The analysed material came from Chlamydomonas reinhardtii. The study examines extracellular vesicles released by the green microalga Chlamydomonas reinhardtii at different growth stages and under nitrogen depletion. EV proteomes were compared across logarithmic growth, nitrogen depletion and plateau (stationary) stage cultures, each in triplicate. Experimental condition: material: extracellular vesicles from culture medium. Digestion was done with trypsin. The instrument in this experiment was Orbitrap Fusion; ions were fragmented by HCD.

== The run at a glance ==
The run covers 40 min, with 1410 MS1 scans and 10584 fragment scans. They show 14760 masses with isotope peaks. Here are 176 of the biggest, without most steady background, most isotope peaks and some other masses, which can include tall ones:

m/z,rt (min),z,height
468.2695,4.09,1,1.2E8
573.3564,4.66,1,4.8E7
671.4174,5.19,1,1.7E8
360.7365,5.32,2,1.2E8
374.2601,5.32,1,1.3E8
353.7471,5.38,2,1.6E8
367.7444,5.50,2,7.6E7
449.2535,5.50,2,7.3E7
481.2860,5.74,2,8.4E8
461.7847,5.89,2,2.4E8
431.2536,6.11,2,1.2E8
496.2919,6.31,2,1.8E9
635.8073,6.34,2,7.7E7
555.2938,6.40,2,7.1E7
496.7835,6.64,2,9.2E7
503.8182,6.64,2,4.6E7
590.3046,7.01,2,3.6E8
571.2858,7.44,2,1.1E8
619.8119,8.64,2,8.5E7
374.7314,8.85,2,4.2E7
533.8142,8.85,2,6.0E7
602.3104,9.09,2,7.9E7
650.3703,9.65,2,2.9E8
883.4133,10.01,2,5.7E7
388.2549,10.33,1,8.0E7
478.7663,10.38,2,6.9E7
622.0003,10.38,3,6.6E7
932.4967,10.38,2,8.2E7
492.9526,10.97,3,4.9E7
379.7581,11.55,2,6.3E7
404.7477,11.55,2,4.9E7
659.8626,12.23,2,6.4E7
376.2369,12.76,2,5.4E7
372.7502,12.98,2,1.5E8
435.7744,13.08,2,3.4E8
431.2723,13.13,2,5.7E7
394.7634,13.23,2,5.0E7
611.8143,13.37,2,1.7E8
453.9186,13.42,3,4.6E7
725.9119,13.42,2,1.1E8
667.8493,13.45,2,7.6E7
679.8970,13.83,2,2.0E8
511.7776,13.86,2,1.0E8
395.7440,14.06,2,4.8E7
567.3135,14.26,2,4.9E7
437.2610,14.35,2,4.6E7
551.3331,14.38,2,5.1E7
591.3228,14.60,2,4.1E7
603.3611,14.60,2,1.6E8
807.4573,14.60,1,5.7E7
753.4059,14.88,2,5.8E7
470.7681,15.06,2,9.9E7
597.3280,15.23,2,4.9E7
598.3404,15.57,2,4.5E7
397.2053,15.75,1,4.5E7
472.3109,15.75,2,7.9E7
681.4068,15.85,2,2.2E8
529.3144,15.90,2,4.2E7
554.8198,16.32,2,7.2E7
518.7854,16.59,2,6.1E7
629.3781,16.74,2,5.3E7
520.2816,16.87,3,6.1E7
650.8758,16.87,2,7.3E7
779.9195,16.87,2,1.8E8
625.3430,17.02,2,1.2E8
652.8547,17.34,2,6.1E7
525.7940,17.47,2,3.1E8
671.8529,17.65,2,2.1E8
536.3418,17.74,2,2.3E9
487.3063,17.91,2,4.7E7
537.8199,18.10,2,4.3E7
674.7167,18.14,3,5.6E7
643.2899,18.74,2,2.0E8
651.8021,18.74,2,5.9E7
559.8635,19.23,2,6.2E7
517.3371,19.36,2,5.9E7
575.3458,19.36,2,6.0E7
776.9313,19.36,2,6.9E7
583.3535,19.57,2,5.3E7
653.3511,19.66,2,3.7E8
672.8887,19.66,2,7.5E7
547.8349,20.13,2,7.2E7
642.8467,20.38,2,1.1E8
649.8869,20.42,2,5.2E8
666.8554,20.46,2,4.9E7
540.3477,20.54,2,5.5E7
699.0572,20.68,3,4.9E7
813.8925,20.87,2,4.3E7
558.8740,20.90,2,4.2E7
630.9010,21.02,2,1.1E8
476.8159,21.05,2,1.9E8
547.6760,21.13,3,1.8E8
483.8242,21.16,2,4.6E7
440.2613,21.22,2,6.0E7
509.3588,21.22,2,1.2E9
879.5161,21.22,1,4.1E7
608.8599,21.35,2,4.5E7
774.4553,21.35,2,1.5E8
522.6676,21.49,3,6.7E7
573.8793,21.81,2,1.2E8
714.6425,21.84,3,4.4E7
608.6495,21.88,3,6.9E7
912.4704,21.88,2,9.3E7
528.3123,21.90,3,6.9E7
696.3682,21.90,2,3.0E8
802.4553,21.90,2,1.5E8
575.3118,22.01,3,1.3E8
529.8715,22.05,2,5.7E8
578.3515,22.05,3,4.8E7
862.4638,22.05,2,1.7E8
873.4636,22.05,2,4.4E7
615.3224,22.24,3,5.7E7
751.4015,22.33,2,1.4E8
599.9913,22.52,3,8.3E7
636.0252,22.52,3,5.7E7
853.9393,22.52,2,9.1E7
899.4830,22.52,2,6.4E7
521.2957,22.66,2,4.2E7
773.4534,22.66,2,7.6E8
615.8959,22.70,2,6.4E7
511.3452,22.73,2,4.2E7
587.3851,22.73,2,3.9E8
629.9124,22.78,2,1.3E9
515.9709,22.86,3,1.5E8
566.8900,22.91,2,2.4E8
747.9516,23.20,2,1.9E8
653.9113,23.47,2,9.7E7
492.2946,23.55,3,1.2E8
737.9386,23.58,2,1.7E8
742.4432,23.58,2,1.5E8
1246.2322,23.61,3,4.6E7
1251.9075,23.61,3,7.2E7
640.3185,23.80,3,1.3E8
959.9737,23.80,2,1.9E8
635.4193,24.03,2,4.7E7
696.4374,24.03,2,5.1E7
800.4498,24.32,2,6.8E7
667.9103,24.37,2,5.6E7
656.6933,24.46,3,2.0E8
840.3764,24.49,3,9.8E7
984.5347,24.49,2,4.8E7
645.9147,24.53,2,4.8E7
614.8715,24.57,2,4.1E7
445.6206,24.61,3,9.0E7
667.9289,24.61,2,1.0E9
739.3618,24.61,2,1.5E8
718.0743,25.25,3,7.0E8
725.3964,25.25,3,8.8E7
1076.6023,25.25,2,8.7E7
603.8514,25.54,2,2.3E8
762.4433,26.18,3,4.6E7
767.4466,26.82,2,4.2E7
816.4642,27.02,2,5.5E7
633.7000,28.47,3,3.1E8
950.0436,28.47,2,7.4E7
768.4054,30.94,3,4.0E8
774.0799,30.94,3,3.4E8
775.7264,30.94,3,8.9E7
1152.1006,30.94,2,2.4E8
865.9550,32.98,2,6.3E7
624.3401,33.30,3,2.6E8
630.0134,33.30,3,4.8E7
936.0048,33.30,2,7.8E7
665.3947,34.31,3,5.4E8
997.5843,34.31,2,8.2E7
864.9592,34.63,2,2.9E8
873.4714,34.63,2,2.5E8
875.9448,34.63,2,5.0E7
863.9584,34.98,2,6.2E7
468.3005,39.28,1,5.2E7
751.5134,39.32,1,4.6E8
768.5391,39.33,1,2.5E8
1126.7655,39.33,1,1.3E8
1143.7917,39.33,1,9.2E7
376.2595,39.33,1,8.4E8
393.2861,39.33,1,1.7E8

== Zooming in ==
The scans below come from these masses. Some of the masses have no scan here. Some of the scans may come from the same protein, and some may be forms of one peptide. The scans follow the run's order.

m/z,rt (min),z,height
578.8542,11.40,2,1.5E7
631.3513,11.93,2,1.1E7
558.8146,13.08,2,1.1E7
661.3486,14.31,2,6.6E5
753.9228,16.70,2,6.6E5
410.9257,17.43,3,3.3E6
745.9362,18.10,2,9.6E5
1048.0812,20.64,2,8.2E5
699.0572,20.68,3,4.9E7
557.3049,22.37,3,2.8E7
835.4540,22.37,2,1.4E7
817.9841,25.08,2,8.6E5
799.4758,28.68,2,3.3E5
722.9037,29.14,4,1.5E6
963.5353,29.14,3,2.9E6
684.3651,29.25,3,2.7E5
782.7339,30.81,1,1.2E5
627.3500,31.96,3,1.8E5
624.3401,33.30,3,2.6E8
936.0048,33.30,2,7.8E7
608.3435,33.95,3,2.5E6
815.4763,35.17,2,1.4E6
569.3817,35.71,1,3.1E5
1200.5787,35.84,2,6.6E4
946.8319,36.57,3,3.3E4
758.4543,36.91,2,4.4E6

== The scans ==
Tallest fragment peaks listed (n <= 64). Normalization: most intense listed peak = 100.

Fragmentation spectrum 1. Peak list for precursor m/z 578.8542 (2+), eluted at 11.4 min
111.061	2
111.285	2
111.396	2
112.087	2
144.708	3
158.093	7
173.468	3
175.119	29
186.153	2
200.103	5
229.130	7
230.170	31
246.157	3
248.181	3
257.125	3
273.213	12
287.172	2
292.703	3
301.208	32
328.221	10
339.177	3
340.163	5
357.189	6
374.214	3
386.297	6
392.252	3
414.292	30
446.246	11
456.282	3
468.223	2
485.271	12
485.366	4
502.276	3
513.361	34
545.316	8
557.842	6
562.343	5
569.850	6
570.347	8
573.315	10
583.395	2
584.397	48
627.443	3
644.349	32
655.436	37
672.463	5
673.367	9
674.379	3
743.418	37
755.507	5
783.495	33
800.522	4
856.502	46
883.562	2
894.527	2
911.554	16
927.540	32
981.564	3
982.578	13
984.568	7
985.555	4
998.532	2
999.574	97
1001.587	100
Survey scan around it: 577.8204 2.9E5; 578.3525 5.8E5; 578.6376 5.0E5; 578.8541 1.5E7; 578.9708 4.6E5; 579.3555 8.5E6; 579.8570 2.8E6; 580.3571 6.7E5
Peak labels: 175.119 y1, 246.157 y2, 374.214 y3, 502.276 y4, 573.315 y5, 644.349 y6, 743.418 y7, 856.502 y8, 301.208 b1, 414.292 b2, 513.361 b3, 584.397 b4, 655.436 b5, 783.495 b6, 911.554 b7, 158.093 y1-17, 229.130 y2-17, 357.189 y3-17, 894.527 b7-17, 273.213 a1, 386.297 a2, 485.366 a3, 627.443 a5, 883.562 a7, 569.850 p-18(2+), 570.347 p-17(2+), 200.103 int AQ, 257.125 int QQ, 112.087 imm. R-17, 230.170 cleaved tag
Likeliest peptide: (tmt)-ALVAAQQAR
Estimated probability: 0.99
Other candidates: none close
Source protein: Uncharacterized protein (CHLRE_09g392867v5, A0A2K3DCH9)

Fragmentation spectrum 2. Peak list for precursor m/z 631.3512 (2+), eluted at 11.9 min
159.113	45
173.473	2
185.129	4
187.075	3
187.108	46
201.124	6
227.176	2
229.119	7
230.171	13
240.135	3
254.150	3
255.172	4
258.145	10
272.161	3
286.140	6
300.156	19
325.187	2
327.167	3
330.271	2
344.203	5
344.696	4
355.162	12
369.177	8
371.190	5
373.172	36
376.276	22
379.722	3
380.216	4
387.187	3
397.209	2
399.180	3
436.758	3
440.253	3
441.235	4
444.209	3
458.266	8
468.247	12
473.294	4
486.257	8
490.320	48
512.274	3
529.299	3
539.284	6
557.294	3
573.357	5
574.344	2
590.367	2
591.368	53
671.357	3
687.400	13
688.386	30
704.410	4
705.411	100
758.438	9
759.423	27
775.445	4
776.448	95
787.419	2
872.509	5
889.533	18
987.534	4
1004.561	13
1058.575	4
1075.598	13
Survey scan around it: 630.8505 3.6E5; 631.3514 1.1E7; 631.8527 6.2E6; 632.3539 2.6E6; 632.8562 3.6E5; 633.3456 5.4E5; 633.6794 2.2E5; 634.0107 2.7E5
Peak labels: 376.276 y1, 490.320 y2, 591.368 y3, 705.411 y4, 776.448 y5, 889.533 y6, 1004.561 y7, 1075.598 y8, 187.108 b2, 258.145 b3, 373.172 b4, 486.257 b5, 557.294 b6, 473.294 y2-17, 573.357 y3-18, 574.344 y3-17, 687.400 y4-18, 688.386 y4-17, 758.438 y5-18, 759.423 y5-17, 379.722 y5-18(2+), 380.216 y5-17(2+), 872.509 y6-17, 436.758 y6-17(2+), 987.534 y7-17, 1058.575 y8-17, 529.299 y8-18(2+), 240.135 b3-18, 355.162 b4-18, 468.247 b5-18, 539.284 b6-18, 159.113 a2, 185.129 int LA, 201.124 int DL-28, 229.119 int DL, 286.140 int VAD, 300.156 int ADL, 230.171 cleaved tag
Likeliest peptide: SVADLANTNK(tmt)
Estimated probability: 0.99
Other candidates: none close
Source protein: Uncharacterized protein (CHLRE_09g392867v5, A0A2K3DCH9)

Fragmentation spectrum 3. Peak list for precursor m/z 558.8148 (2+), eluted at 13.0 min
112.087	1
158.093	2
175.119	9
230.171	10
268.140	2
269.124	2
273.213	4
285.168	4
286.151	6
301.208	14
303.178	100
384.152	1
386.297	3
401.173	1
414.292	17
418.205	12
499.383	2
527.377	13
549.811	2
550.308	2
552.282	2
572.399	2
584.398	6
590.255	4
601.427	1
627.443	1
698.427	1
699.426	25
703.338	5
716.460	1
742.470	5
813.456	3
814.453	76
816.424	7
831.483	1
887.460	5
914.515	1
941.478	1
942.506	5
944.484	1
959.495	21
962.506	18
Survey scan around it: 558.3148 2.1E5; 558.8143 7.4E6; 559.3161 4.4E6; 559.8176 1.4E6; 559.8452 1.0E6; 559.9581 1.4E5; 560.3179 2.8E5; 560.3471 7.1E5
Peak labels: 175.119 y1, 303.178 y2, 418.205 y3, 590.255 y5, 703.338 y6, 816.424 y7, 301.208 b1, 414.292 b2, 527.377 b3, 584.398 b4, 699.426 b5, 814.453 b6, 942.506 b7, 158.093 y1-17, 285.168 y2-18, 286.151 y2-17, 273.213 a1, 386.297 a2, 499.383 a3, 914.515 a7, 549.811 p-18(2+), 550.308 p-17(2+), 112.087 imm. R-17, 230.171 cleaved tag
Likeliest peptide: (tmt)-ALLGDDQR
Estimated probability: 0.95
Other candidates: none close
Source protein: Uncharacterized protein (CHLRE_06g278195v5, A8J906)

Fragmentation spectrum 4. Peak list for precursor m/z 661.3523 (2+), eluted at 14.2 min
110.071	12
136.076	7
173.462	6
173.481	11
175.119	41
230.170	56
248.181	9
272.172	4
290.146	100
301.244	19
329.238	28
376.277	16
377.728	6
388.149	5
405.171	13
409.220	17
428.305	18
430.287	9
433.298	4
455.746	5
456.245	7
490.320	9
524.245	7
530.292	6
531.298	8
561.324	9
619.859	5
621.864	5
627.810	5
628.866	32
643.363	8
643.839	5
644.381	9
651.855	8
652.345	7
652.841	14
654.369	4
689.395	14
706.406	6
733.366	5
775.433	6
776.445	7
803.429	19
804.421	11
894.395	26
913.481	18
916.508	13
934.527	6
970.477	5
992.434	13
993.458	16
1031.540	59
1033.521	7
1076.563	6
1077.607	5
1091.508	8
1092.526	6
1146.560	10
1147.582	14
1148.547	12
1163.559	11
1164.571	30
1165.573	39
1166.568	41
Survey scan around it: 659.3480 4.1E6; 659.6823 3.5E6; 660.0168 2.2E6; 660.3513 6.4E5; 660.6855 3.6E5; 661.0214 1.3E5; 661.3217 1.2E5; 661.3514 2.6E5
Peak labels: 175.119 y1, 409.220 y3, 524.245 y4, 894.395 y8, 993.458 y9, 329.238 b1, 428.305 b2, 913.481 b7, 1147.582 b9, 301.244 a1, 652.345 p-18(2+), 652.841 p-17(2+), 136.076 imm. Y, 230.170 cleaved tag
Likeliest peptide: (tmt)-VVPGTDDYAR
Estimated probability: 0.99
Other candidates: none close
Source protein: EGF-like domain-containing protein (CHLRE_02g116600v5, A0A2K3E3C0)

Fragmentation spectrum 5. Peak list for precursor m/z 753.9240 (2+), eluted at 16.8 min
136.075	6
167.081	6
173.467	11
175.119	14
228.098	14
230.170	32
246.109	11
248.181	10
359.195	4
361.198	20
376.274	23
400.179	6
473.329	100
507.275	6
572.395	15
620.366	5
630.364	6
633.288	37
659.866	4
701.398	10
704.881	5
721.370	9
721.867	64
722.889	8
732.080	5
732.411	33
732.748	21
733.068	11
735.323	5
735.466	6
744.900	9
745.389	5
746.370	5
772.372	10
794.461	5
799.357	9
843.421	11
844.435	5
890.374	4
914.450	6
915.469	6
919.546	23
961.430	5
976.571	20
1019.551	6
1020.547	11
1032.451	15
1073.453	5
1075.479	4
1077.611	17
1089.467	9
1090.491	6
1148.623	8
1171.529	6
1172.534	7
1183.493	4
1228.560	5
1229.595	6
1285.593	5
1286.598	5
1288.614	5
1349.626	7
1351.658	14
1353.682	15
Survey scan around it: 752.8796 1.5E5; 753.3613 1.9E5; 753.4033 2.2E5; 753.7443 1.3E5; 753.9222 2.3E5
Peak labels: 376.274 y1, 473.329 y2, 572.395 y3, 735.466 y4, 919.546 y6, 976.571 y7, 1077.611 y8, 246.109 b3, 359.195 b4, 772.372 b9, 701.398 y12-18(2+), 228.098 b3-18, 136.075 imm. Y, 230.170 cleaved tag
Likeliest peptide: SSALATGPSYVPK(tmt)
Estimated probability: 0.99
Other candidates: none close
Source protein: Uncharacterized protein (CHLRE_09g392867v5, A0A2K3DCH9)

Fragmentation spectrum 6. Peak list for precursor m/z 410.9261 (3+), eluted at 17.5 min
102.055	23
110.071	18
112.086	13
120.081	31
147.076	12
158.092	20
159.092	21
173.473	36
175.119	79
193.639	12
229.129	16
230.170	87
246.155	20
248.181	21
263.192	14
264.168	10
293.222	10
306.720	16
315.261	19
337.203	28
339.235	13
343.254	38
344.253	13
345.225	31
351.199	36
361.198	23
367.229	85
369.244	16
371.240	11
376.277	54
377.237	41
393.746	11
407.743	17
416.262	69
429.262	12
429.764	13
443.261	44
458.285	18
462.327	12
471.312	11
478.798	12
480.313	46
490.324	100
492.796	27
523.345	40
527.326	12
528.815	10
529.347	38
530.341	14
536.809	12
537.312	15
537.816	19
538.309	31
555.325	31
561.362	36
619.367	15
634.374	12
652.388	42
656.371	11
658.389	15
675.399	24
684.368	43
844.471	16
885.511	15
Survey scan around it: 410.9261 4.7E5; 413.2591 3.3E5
Peak labels: none made
Likeliest peptide: not identified

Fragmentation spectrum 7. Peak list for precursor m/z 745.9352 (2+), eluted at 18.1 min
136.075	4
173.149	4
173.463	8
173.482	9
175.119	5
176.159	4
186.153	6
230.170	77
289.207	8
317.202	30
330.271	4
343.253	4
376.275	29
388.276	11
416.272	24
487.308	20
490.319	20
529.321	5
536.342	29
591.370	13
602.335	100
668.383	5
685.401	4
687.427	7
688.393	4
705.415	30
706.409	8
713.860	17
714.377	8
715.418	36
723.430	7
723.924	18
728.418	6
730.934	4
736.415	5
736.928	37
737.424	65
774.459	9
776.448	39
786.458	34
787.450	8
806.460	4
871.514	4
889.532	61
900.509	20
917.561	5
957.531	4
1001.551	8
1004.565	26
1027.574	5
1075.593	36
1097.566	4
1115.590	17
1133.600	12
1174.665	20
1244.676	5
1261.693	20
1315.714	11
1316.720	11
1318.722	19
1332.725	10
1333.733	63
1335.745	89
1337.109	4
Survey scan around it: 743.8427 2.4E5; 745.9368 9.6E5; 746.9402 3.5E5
Relative to scan 2, the neutral mass is about 229.17 Da heavier. Shared peaks include scan 2's y1, y2, y3, y4, y5, y6, y7 and y8. Shifted by that mass: scan 2's b2 to 416.272, b3 to 487.308, b4 to 602.335, b5 to 715.418, b6 to 786.458.
Peak labels: 376.275 y1, 490.319 y2, 591.370 y3, 705.415 y4, 776.448 y5, 889.532 y6, 1004.565 y7, 1075.593 y8, 1174.665 y9, 317.202 b1, 416.272 b2, 487.308 b3, 602.335 b4, 715.418 b5, 786.458 b6, 900.509 b7, 1001.551 b8, 1115.590 b9, 688.393 y4-17, 871.514 y6-18, 1097.566 b9-18, 289.207 a1, 388.276 a2, 687.427 a5, 736.928 p-18(2+), 737.424 p-17(2+), 230.170 cleaved tag
Likeliest peptide: (tmt)-SVADLANTNK(tmt)
Estimated probability: 0.99
Other candidates: none close
Source protein: Uncharacterized protein (CHLRE_09g392867v5, A0A2K3DCH9)

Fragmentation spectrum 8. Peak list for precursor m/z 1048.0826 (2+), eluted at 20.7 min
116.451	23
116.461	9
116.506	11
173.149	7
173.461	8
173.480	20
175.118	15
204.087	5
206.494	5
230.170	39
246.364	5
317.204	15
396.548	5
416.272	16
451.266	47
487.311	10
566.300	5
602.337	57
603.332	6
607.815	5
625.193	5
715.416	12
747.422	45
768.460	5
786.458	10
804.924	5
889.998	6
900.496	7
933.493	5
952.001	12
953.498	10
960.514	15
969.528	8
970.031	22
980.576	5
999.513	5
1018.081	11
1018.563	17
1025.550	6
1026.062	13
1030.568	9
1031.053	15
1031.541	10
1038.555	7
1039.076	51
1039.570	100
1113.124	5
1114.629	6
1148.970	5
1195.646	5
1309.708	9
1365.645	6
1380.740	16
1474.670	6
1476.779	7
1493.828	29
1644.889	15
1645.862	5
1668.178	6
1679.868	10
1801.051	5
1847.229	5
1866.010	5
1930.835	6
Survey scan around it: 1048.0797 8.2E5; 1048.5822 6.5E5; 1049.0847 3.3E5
Against scan 7, this peptide measures about 604.29 Da heavier. Shared peaks include that scan's b1, b2, b3, b4, b5, b6 and b7. Moved by the same mass: that scan's y1 to 980.576 (y5 here), y3 to 1195.646 (y7 here), y4 to 1309.708 (y8 here), y5 to 1380.740 (y9 here), y6 to 1493.828 (y10 here).
Peak labels: 175.118 y1, 451.266 y3, 980.576 y5, 1195.646 y7, 1309.708 y8, 1380.740 y9, 1493.828 y10, 747.422 y10(2+), 804.924 y11(2+), 1679.868 y12, 889.998 y13(2+), 317.204 b1, 416.272 b2, 487.311 b3, 602.337 b4, 715.416 b5, 786.458 b6, 900.496 b7, 1644.889 b11, 1476.779 y10-17, 768.460 b6-18, 952.001 b13-18(2+), 1039.076 p-18(2+), 1039.570 p-17(2+), 230.170 cleaved tag
Likeliest peptide: (tmt)-SVADLANTNK(tmt)D(cam)YLR
Estimated probability: 0.75
Other candidates: other (prob. 0.25)
Source protein: Uncharacterized protein (CHLRE_09g392867v5, A0A2K3DCH9), if the peptide is right

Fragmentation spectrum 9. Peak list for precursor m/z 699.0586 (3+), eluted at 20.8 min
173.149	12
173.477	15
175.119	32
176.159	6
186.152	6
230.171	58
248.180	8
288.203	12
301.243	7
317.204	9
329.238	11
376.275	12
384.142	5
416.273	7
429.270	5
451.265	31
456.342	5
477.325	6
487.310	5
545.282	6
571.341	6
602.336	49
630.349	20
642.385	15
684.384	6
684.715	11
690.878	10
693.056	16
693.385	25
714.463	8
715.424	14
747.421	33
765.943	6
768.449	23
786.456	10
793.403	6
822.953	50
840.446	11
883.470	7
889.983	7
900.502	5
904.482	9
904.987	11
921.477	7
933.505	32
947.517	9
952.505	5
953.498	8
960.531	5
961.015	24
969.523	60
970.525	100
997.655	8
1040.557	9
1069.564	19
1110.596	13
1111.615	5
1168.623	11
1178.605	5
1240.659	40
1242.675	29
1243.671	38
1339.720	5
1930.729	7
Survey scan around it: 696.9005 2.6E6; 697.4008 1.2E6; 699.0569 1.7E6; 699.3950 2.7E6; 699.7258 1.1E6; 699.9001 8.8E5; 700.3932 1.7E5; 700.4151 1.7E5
Relative to scan 7, the neutral mass is about 604.30 Da heavier. Shared peaks include that scan's b1, b2, b3, b4, b5, b6 and b7.
Peak labels: 175.119 y1, 288.203 y2, 451.265 y3, 690.878 y9(2+), 747.421 y10(2+), 840.446 y12(2+), 889.983 y13(2+), 317.204 b1, 416.273 b2, 487.310 b3, 602.336 b4, 715.424 b5, 786.456 b6, 900.502 b7, 822.953 b11(2+), 904.482 b12(2+), 961.015 b13(2+), 768.449 b6-18, 883.470 b7-17, 952.505 b13-17(2+), 693.056 p-18(3+), 693.385 p-17(3+), 230.171 cleaved tag, 904.987 b12(2+) 13C
Likeliest peptide: (tmt)-SVADLANTNK(tmt)D(cam)YLR
Estimated probability: 0.70
Other candidates: other (prob. 0.30)
Source protein: Uncharacterized protein (CHLRE_09g392867v5, A0A2K3DCH9), if the peptide is right

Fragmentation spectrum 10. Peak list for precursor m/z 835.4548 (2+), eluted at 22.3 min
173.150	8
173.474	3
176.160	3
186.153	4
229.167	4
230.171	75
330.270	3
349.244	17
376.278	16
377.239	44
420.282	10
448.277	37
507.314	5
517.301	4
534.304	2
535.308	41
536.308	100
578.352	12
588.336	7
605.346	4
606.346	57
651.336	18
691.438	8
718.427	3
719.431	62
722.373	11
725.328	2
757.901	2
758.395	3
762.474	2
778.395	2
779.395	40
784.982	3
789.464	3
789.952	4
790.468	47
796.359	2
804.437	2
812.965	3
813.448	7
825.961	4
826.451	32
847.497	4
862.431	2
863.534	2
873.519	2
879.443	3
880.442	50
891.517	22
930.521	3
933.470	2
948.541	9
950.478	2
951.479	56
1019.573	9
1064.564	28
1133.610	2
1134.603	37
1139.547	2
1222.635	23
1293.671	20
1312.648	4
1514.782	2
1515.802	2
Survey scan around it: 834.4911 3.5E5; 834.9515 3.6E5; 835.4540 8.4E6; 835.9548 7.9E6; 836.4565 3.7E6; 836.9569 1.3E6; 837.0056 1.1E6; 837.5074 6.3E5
Peak labels: 376.278 y1, 536.308 y2, 651.336 y3, 722.373 y4, 779.395 y5, 880.442 y6, 951.479 y7, 1064.564 y8, 1222.635 y10, 1293.671 y11, 377.239 b1, 448.277 b2, 535.308 b3, 606.346 b4, 719.431 b5, 790.468 b6, 891.517 b7, 948.541 b8, 1019.573 b9, 1134.603 b10, 862.431 y6-18, 933.470 y7-18, 517.301 b3-18, 588.336 b4-18, 930.521 b8-18, 349.244 a1, 420.282 a2, 507.314 a3, 578.352 a4, 691.438 a5, 762.474 a6, 826.451 p-18(2+), 230.171 cleaved tag
Likeliest peptide: (tmt)-FASALATGADC(cam)K(tmt)
Estimated probability: 0.99
Other candidates: none close
Source protein: Uncharacterized protein (CHLRE_09g392867v5, A0A2K3DCH9)

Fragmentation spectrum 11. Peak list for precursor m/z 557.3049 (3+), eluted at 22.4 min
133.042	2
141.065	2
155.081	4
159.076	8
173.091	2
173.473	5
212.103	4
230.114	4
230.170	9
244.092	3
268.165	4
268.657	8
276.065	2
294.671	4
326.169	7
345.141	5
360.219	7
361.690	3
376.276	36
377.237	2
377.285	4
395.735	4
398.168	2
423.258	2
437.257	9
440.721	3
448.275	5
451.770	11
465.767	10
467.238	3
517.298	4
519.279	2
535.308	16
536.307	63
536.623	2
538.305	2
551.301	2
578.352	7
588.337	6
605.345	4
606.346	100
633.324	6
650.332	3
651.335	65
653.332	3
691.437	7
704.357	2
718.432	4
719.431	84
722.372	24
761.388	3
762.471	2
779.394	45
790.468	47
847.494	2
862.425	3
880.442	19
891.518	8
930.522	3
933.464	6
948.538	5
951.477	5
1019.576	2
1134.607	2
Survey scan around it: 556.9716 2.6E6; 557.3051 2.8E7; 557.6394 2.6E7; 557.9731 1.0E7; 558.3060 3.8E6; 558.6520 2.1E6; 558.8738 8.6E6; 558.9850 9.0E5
Same neutral mass as scan 10, in a different charge state and at about the same time. The peaks in common include scan 10's b10, y1, y2, y3, y4, y5, y6 and y7.
Peak labels: 376.276 y1, 536.307 y2, 268.657 y2(2+), 651.335 y3, 326.169 y3(2+), 722.372 y4, 361.690 y4(2+), 779.394 y5, 880.442 y6, 440.721 y6(2+), 951.477 y7, 377.237 b1, 448.275 b2, 535.308 b3, 606.346 b4, 719.431 b5, 790.468 b6, 891.518 b7, 948.538 b8, 1019.576 b9, 1134.607 b10, 519.279 y2-17, 633.324 y3-18, 704.357 y4-18, 761.388 y5-18, 862.425 y6-18, 933.464 y7-18, 467.238 y7-18(2+), 517.298 b3-18, 588.337 b4-18, 930.522 b8-18, 578.352 a4, 691.437 a5, 762.471 a6, 551.301 p-18(3+), 141.065 int AS-18, 155.081 int AT-18, 159.076 int AS, 173.091 int AT, 212.103 int ASA-18, 230.114 int ASA, 244.092 int GAD, 276.065 int DC(cam), 345.141 int TGAD, 133.042 imm. C(cam), 230.170 cleaved tag
Likeliest peptide: (tmt)-FASALATGADC(cam)K(tmt)
Estimated probability: 0.99
Other candidates: none close
Source protein: Uncharacterized protein (CHLRE_09g392867v5, A0A2K3DCH9)

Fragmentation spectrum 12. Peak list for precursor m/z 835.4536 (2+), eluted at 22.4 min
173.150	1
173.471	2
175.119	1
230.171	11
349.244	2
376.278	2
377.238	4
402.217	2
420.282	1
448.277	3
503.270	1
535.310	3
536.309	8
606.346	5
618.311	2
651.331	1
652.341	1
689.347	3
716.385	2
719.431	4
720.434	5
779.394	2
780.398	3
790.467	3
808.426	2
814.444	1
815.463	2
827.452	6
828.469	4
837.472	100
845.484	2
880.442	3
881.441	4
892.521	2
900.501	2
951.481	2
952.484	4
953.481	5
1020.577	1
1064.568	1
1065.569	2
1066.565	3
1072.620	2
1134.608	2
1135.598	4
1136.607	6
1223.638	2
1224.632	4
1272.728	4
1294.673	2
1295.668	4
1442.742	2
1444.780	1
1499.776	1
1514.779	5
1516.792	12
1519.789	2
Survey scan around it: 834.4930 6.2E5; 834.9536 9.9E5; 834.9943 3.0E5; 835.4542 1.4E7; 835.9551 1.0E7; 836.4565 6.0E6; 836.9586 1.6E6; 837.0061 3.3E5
The same neutral mass as scan 11, at another charge and at about the same time. The peaks in common include that scan's b6, b10, y1, y2, y3, y5, y6 and y7.
Peak labels: 376.278 y1, 536.309 y2, 651.331 y3, 779.394 y5, 880.442 y6, 951.481 y7, 1064.568 y8, 1135.598 y9, 377.238 b1, 448.277 b2, 535.310 b3, 606.346 b4, 719.431 b5, 790.467 b6, 1134.608 b10, 349.244 a1, 420.282 a2, 230.171 cleaved tag
Likeliest peptide: (tmt)-FASALATGADC(cam)K(tmt)
Estimated probability: 0.99
Other candidates: none close
Source protein: Uncharacterized protein (CHLRE_09g392867v5, A0A2K3DCH9)

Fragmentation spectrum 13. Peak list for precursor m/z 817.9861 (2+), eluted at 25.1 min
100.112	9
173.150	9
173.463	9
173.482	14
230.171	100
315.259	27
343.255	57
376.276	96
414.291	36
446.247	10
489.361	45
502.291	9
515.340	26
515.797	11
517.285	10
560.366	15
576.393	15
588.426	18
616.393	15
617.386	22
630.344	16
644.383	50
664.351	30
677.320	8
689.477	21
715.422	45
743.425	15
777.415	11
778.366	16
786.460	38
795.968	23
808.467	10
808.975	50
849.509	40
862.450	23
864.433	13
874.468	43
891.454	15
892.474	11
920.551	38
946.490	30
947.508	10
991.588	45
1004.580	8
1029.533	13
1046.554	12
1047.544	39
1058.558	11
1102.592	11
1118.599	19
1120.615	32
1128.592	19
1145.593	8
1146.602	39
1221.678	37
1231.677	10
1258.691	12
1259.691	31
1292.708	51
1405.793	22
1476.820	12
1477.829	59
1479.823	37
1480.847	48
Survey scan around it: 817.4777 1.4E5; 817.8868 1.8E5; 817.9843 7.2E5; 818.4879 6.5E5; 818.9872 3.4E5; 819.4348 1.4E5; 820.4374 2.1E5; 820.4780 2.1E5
Peak labels: 376.276 y1, 489.361 y2, 588.426 y3, 689.477 y4, 849.509 y5, 920.551 y6, 991.588 y7, 1120.615 y8, 1221.678 y9, 1292.708 y10, 343.255 b1, 414.291 b2, 515.340 b3, 644.383 b4, 715.422 b5, 786.460 b6, 946.490 b7, 1047.544 b8, 1146.602 b9, 1259.691 b10, 1029.533 b8-18, 1128.592 b9-18, 315.259 a1, 808.975 p-18(2+), 230.171 cleaved tag
Likeliest peptide: (tmt)-LATEAAC(cam)TVLK(tmt)
Estimated probability: 0.99
Other candidates: none close
Source protein: CCT-theta (CHLRE_03g168450v5, A8IF08)

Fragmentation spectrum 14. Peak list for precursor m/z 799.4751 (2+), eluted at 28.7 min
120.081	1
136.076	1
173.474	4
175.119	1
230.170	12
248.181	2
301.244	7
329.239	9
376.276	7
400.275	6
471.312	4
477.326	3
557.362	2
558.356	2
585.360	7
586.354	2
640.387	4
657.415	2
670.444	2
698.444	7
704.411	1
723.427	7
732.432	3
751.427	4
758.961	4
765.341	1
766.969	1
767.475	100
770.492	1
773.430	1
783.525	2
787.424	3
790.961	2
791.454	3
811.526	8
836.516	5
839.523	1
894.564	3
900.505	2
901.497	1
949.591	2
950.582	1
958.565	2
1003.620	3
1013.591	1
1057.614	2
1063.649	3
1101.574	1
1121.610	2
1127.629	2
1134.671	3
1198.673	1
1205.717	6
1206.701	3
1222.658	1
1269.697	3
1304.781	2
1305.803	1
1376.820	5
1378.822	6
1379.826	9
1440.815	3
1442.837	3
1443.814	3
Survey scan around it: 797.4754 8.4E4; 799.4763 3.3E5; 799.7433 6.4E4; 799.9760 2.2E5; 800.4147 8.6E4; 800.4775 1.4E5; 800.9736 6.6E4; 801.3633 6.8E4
Peak labels: 376.276 y1, 477.326 y2, 640.387 y3, 787.424 y4, 900.505 y5, 1013.591 y6, 1127.629 y7, 1198.673 y8, 1269.697 y9, 329.239 b1, 400.275 b2, 471.312 b3, 585.360 b4, 698.444 b5, 811.526 b6, 958.565 b7, 1121.610 b8, 1222.658 b9, 723.427 y4-64, 949.591 y6-64, 1134.671 y8-64, 1205.717 y9-64, 894.564 b7-64, 301.244 a1, 557.362 a4, 670.444 a5, 783.525 a6, 767.475 p-64(2+), 790.961 p-17(2+), 136.076 imm. Y, 230.170 cleaved tag
Likeliest peptide: (tmt)-VAANLLM(ox)YTK(tmt)
Estimated probability: 0.99
Other candidates: none close
Source protein: Uncharacterized protein (CHLRE_09g392867v5, A0A2K3DCH9)

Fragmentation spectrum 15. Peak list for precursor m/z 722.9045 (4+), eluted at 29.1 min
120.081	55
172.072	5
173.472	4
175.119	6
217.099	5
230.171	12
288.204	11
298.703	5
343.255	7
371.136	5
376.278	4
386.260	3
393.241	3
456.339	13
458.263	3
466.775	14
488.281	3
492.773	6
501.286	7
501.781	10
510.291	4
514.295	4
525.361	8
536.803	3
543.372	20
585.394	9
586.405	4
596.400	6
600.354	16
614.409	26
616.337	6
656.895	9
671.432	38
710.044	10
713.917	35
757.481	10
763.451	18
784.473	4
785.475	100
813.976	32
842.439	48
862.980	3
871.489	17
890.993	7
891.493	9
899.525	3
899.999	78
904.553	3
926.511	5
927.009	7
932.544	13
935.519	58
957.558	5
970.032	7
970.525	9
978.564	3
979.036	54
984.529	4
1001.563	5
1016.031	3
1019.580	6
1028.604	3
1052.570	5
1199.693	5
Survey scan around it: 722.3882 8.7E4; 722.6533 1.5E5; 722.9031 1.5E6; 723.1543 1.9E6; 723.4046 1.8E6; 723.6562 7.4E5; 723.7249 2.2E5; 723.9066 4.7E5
Peak labels: 175.119 y1, 288.204 y2, 488.281 y4, 616.337 y5, 842.439 y7, 1199.693 y8, 600.354 y8(2+), 656.895 y9(2+), 713.917 y10(2+), 763.451 y11(2+), 813.976 y12(2+), 871.489 y13(2+), 899.999 y14(2+), 935.519 y15(2+), 979.036 y16(2+), 1052.570 y17(2+), 343.255 b1, 456.339 b2, 543.372 b3, 614.409 b4, 671.432 b5, 785.475 b6, 932.544 b7, 1019.580 b8, 862.980 y13-17(2+), 890.993 y14-18(2+), 891.493 y14-17(2+), 926.511 y15-18(2+), 927.009 y15-17(2+), 970.032 y16-18(2+), 970.525 y16-17(2+), 525.361 b3-18, 596.400 b4-18, 1001.563 b8-18, 757.481 a6, 904.553 a7, 172.072 int GN, 585.394 int NIK(tmt), 120.081 imm. F, 230.171 cleaved tag
Likeliest peptide: (tmt)-LLSAGNFSAGDTVNIK(tmt)PEQAELR
Estimated probability: 0.99
Other candidates: none close
Source protein: Uncharacterized protein (CHLRE_09g392867v5, A0A2K3DCH9)

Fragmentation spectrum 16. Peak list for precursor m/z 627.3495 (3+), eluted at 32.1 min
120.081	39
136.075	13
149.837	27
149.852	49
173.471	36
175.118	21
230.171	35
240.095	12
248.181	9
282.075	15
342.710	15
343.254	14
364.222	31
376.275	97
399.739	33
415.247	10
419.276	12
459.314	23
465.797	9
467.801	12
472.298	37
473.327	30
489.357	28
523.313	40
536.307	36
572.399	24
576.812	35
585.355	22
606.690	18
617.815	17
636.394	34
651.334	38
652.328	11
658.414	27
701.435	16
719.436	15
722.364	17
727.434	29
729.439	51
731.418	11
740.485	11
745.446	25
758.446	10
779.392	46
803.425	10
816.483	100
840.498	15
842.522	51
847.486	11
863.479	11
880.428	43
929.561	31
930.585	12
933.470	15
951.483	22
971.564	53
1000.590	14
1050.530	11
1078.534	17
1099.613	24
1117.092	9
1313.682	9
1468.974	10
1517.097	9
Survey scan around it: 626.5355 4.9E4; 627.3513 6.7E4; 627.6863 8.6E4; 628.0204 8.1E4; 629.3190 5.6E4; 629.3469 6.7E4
Compared with scan 10, the neutral mass is about 210.13 Da heavier. The peaks in common include that scan's y1, y2, y3, y4, y5, y6 and y7. Shifted by that mass: scan 10's b2 to 658.414 (b4 here), b3 to 745.446 (b5 here), b4 to 816.483 (b6 here), b5 to 929.561 (b7 here).
Peak labels: 376.275 y1, 536.307 y2, 651.334 y3, 722.364 y4, 779.392 y5, 880.428 y6, 951.483 y7, 343.254 b1, 658.414 b4, 745.446 b5, 816.483 b6, 929.561 b7, 933.470 y7-18, 727.434 b5-18, 120.081 imm. F, 230.171 cleaved tag
Likeliest peptide: (tmt)-LPFASALATGADC(cam)K(tmt)
Estimated probability: 0.99
Other candidates: none close
Source protein: Uncharacterized protein (CHLRE_09g392867v5, A0A2K3DCH9)

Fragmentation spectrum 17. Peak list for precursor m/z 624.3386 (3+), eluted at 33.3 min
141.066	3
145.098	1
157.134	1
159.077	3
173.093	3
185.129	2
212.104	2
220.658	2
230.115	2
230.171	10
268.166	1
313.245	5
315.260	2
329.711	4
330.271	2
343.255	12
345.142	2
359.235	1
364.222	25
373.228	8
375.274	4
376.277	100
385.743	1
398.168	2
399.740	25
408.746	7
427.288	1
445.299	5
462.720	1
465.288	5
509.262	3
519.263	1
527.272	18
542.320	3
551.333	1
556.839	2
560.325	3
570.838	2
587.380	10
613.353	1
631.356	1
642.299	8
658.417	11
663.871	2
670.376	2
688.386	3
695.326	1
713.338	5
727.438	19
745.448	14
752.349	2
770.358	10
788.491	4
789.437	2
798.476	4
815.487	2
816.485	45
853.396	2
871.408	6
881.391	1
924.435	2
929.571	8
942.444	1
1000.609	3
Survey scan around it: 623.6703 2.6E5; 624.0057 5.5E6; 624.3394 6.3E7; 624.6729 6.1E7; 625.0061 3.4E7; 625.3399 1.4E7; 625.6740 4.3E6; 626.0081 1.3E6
Relative to scan 16, the neutral mass is about 9.03 Da lighter. The peaks in common include scan 16's b1, b4, b5, b6, b7 and y1. Shifted by that mass: that scan's y2 to 527.272, y3 to 642.299, y4 to 713.338, y5 to 770.358, y6 to 871.408.
Peak labels: 376.277 y1, 527.272 y2, 642.299 y3, 713.338 y4, 770.358 y5, 871.408 y6, 942.444 y7, 343.255 b1, 587.380 b3, 658.417 b4, 745.448 b5, 816.485 b6, 929.571 b7, 1000.609 b8, 509.262 y2-18, 695.326 y4-18, 752.349 y5-18, 853.396 y6-18, 924.435 y7-18, 462.720 y7-18(2+), 519.263 y8-18(2+), 727.438 b5-18, 798.476 b6-18, 315.260 a1, 788.491 a6, 141.066 int AS-18, 145.098 int AT-28, 157.134 int AL-28, 159.077 int AS, 173.093 int AT, 185.129 int AL, 212.104 int ASA-18, 230.115 int ASA, 345.142 int TGAD, 230.171 cleaved tag
Likeliest peptide: (tmt)-LPFASALATGADC(triox)K(tmt)
Estimated probability: 0.90
Other candidates: none close
Source protein: Uncharacterized protein (CHLRE_09g392867v5, A0A2K3DCH9)

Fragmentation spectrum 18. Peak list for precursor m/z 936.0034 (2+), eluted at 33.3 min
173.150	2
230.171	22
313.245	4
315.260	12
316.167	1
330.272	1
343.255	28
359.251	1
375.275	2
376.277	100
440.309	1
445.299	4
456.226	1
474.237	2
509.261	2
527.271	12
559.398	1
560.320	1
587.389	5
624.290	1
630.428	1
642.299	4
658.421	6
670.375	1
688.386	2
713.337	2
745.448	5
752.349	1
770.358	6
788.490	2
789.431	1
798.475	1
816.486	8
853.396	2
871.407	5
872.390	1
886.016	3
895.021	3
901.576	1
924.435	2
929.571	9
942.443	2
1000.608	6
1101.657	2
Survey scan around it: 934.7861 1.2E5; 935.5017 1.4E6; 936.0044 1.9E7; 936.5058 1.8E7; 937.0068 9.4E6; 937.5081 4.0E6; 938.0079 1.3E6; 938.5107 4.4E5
The same neutral mass as scan 17, at another charge and at about the same time. Shared peaks include that scan's b8, y1, y2, y3, y4, y5, y6 and y7.
Peak labels: 376.277 y1, 527.271 y2, 642.299 y3, 713.337 y4, 770.358 y5, 871.407 y6, 942.443 y7, 343.255 b1, 440.309 b2, 658.421 b4, 745.448 b5, 816.486 b6, 929.571 b7, 1000.608 b8, 1101.657 b9, 359.251 y1-17, 509.261 y2-18, 624.290 y3-18, 752.349 y5-18, 853.396 y6-18, 924.435 y7-18, 798.475 b6-18, 315.260 a1, 788.490 a6, 901.576 a7, 316.167 int PFA, 474.237 int PFASA, 230.171 cleaved tag
Likeliest peptide: (tmt)-LPFASALATGADC(triox)K(tmt)
Estimated probability: 0.90
Other candidates: none close
Source protein: Uncharacterized protein (CHLRE_09g392867v5, A0A2K3DCH9)

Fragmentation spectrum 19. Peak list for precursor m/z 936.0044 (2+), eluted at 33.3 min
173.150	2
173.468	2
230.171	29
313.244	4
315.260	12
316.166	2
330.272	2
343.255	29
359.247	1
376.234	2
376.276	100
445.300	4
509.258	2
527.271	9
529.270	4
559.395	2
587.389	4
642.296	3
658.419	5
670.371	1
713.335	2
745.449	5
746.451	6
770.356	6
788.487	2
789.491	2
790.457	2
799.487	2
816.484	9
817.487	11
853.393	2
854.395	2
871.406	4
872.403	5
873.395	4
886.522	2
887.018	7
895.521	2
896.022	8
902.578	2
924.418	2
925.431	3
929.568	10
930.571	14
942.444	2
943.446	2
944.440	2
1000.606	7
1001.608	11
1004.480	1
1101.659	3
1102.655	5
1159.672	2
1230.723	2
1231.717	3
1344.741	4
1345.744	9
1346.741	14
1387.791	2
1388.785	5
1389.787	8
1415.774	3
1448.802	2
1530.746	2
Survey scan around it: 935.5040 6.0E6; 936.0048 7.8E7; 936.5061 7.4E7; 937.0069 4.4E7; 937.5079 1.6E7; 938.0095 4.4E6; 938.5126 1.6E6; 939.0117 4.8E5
The same neutral mass as scan 17, at another charge and at about the same time. Shared peaks include that scan's b8, y1, y2, y3, y4, y5, y6 and y7.
Peak labels: 376.276 y1, 527.271 y2, 642.296 y3, 713.335 y4, 770.356 y5, 871.406 y6, 942.444 y7, 343.255 b1, 658.419 b4, 745.449 b5, 816.484 b6, 929.568 b7, 1000.606 b8, 1101.659 b9, 1344.741 b12, 359.247 y1-17, 509.258 y2-18, 853.393 y6-18, 315.260 a1, 788.487 a6, 316.166 int PFA, 230.171 cleaved tag
Likeliest peptide: (tmt)-LPFASALATGADC(triox)K(tmt)
Estimated probability: 0.90
Other candidates: none close
Source protein: Uncharacterized protein (CHLRE_09g392867v5, A0A2K3DCH9)

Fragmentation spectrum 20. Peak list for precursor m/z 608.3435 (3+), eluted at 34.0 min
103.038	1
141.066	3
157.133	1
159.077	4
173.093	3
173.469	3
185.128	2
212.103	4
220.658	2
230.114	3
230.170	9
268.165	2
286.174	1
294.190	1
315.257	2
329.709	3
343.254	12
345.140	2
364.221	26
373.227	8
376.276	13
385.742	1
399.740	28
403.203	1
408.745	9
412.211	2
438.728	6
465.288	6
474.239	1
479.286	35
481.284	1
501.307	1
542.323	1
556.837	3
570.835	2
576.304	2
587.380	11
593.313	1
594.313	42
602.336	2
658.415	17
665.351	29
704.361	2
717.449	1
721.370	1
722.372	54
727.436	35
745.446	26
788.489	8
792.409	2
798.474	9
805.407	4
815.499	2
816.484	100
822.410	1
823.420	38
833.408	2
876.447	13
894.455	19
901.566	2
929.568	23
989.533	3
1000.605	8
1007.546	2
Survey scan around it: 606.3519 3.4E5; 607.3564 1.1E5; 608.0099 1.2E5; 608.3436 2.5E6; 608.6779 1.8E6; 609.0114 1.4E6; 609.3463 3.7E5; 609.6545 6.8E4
Relative to scan 16, this peptide measures about 57.02 Da lighter. The peaks in common include that scan's b1, b4, b5, b6, b7 and y1. Shifted by that mass: that scan's y2 to 479.286, y3 to 594.313, y4 to 665.351, y5 to 722.372, y6 to 823.420.
Peak labels: 376.276 y1, 479.286 y2, 594.313 y3, 665.351 y4, 722.372 y5, 823.420 y6, 412.211 y6(2+), 894.455 y7, 1007.546 y8, 343.254 b1, 587.380 b3, 658.415 b4, 745.446 b5, 816.484 b6, 929.568 b7, 1000.605 b8, 576.304 y3-18, 704.361 y5-18, 805.407 y6-18, 876.447 y7-18, 438.728 y7-18(2+), 989.533 y8-18, 727.436 b5-18, 798.474 b6-18, 315.257 a1, 717.449 a5, 788.489 a6, 602.336 p-18(3+), 141.066 int AS-18, 157.133 int AL-28, 159.077 int AS, 173.093 int AT, 185.128 int AL, 212.103 int ASA-18, 230.114 int ASA, 268.165 int LAT-18, 286.174 int LAT, 345.140 int TGAD, 474.239 int PFASA, 230.170 cleaved tag
Likeliest peptide: (tmt)-LPFASALATGADCK(tmt)
Estimated probability: 0.99
Other candidates: none close
Source protein: Uncharacterized protein (CHLRE_09g392867v5, A0A2K3DCH9)

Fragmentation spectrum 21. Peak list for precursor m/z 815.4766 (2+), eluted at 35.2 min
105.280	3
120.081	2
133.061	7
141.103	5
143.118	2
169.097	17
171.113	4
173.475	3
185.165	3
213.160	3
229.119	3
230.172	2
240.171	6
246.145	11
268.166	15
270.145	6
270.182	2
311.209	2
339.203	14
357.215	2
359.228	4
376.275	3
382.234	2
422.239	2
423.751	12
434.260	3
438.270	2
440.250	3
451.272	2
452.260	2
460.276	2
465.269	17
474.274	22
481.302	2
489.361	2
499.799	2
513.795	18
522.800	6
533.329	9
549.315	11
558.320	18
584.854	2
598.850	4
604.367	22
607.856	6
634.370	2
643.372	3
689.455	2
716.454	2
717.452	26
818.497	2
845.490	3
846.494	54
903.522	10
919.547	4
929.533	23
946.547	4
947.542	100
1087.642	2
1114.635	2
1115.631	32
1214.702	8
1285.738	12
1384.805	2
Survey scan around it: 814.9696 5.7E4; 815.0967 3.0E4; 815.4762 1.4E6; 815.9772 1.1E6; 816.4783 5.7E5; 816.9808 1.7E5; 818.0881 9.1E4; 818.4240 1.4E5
Peak labels: 133.061 y1, 246.145 y2, 434.260 b2, 533.329 b3, 604.367 b4, 717.452 b5, 846.494 b6, 947.542 b7, 1115.631 b9, 1214.702 b10, 1285.738 b11, 1384.805 b12, 229.119 y2-17, 929.533 b7-18, 689.455 a5, 818.497 a6, 919.547 a7, 1087.642 a9, 141.103 int PA-28, 143.118 int VA-28, 169.097 int PA, 171.113 int VA, 185.165 int VL-28, 213.160 int VL, 268.166 int PAV, 270.145 int TPA, 270.182 int VAV, 339.203 int PAVA, 438.270 int PAVAV, 120.081 imm. F, 230.172 cleaved tag
Likeliest peptide: (tmt)-GFVALETPAVAVLN
Estimated probability: 0.99
Other candidates: none close
Source protein: Uncharacterized protein (CHLRE_09g392867v5, A0A2K3DCH9)

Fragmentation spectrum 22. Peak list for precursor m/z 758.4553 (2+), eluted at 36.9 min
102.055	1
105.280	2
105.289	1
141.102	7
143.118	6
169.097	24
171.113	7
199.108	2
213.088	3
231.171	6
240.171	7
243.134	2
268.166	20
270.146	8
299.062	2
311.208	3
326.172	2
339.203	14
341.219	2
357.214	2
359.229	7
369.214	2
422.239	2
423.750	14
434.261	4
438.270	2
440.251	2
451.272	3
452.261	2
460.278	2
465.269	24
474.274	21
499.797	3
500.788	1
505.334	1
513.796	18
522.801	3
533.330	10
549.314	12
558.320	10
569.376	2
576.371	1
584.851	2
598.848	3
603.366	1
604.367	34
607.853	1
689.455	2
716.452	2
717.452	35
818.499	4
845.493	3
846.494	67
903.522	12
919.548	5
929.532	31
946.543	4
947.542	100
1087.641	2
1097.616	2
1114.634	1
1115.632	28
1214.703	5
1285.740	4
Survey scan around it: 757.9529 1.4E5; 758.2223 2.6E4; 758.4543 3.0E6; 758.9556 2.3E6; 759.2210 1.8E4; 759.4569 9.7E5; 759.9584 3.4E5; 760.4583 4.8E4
Relative to scan 21, the neutral mass is about 114.04 Da lighter. Recurring here: that scan's b3, b4, b5, b6, b7, b9, b10 and b11.
Peak labels: 231.171 y2, 434.261 b2, 533.330 b3, 604.367 b4, 717.452 b5, 846.494 b6, 947.542 b7, 1115.632 b9, 1214.703 b10, 1285.740 b11, 929.532 b7-18, 1097.616 b9-18, 505.334 a3, 576.371 a4, 689.455 a5, 818.499 a6, 919.548 a7, 1087.641 a9, 141.102 int PA-28, 143.118 int VA-28, 169.097 int PA, 171.113 int VA, 199.108 int TP, 243.134 int LE, 268.166 int PAV, 270.146 int TPA, 339.203 int PAVA, 341.219 int AVAV, 369.214 int TPAV, 438.270 int PAVAV, 102.055 imm. E
Likeliest peptide: (tmt)-GFVALETPAVAVL
Estimated probability: 0.99
Other candidates: none close
Source protein: Uncharacterized protein (CHLRE_09g392867v5, A0A2K3DCH9)

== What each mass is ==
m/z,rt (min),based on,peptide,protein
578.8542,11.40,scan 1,(tmt)-ALVAAQQAR,Uncharacterized protein (A0A2K3DCH9)
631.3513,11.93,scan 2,SVADLANTNK(tmt),Uncharacterized protein (A0A2K3DCH9)
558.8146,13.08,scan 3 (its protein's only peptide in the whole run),(tmt)-ALLGDDQR,Uncharacterized protein (A8J906) (rests on one peptide)
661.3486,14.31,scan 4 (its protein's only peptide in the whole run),(tmt)-VVPGTDDYAR,EGF-like domain-containing protein (A0A2K3E3C0) (rests on one peptide)
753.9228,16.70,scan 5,SSALATGPSYVPK(tmt),Uncharacterized protein (A0A2K3DCH9)
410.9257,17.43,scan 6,no label,-
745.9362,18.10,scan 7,(tmt)-SVADLANTNK(tmt),Uncharacterized protein (A0A2K3DCH9)
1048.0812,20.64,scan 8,(tmt)-SVADLANTNK(tmt)D(cam)YLR (uncertain),"Uncharacterized protein (A0A2K3DCH9), if the peptide is right"
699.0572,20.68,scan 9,(tmt)-SVADLANTNK(tmt)D(cam)YLR (uncertain),"Uncharacterized protein (A0A2K3DCH9), if the peptide is right"
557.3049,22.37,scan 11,(tmt)-FASALATGADC(cam)K(tmt),Uncharacterized protein (A0A2K3DCH9)
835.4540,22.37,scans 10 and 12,(tmt)-FASALATGADC(cam)K(tmt),Uncharacterized protein (A0A2K3DCH9)
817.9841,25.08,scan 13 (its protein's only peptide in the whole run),(tmt)-LATEAAC(cam)TVLK(tmt),CCT-theta (A8IF08) (rests on one peptide)
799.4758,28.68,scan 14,(tmt)-VAANLLM(ox)YTK(tmt),Uncharacterized protein (A0A2K3DCH9)
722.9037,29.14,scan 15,(tmt)-LLSAGNFSAGDTVNIK(tmt)PEQAELR,Uncharacterized protein (A0A2K3DCH9)
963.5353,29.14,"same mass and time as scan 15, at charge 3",(tmt)-LLSAGNFSAGDTVNIK(tmt)PEQAELR,Uncharacterized protein (A0A2K3DCH9)
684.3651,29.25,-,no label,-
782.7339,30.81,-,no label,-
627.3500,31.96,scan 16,(tmt)-LPFASALATGADC(cam)K(tmt),Uncharacterized protein (A0A2K3DCH9)
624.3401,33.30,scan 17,(tmt)-LPFASALATGADC(triox)K(tmt),Uncharacterized protein (A0A2K3DCH9)
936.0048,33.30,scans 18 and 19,(tmt)-LPFASALATGADC(triox)K(tmt),Uncharacterized protein (A0A2K3DCH9)
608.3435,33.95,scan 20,(tmt)-LPFASALATGADCK(tmt),Uncharacterized protein (A0A2K3DCH9)
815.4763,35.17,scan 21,(tmt)-GFVALETPAVAVLN,Uncharacterized protein (A0A2K3DCH9)
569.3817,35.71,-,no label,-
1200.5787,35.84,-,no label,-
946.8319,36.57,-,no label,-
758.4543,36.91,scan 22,(tmt)-GFVALETPAVAVL,Uncharacterized protein (A0A2K3DCH9)

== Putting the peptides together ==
- Scans 1, 2, 5, 7, 10, 11, 12, 14, 15, 16, 17, 18, 19, 20, 21 and 22: 9 peptides of Uncharacterized protein (CHLRE_09g392867v5, A0A2K3DCH9). These scans cover residues 3721-3756, 3782-3795, 4084-4093, 4123-4136, 4141-4150 and 4246-4254 of its 4389 residues. Scans 8 and 9 may belong here too.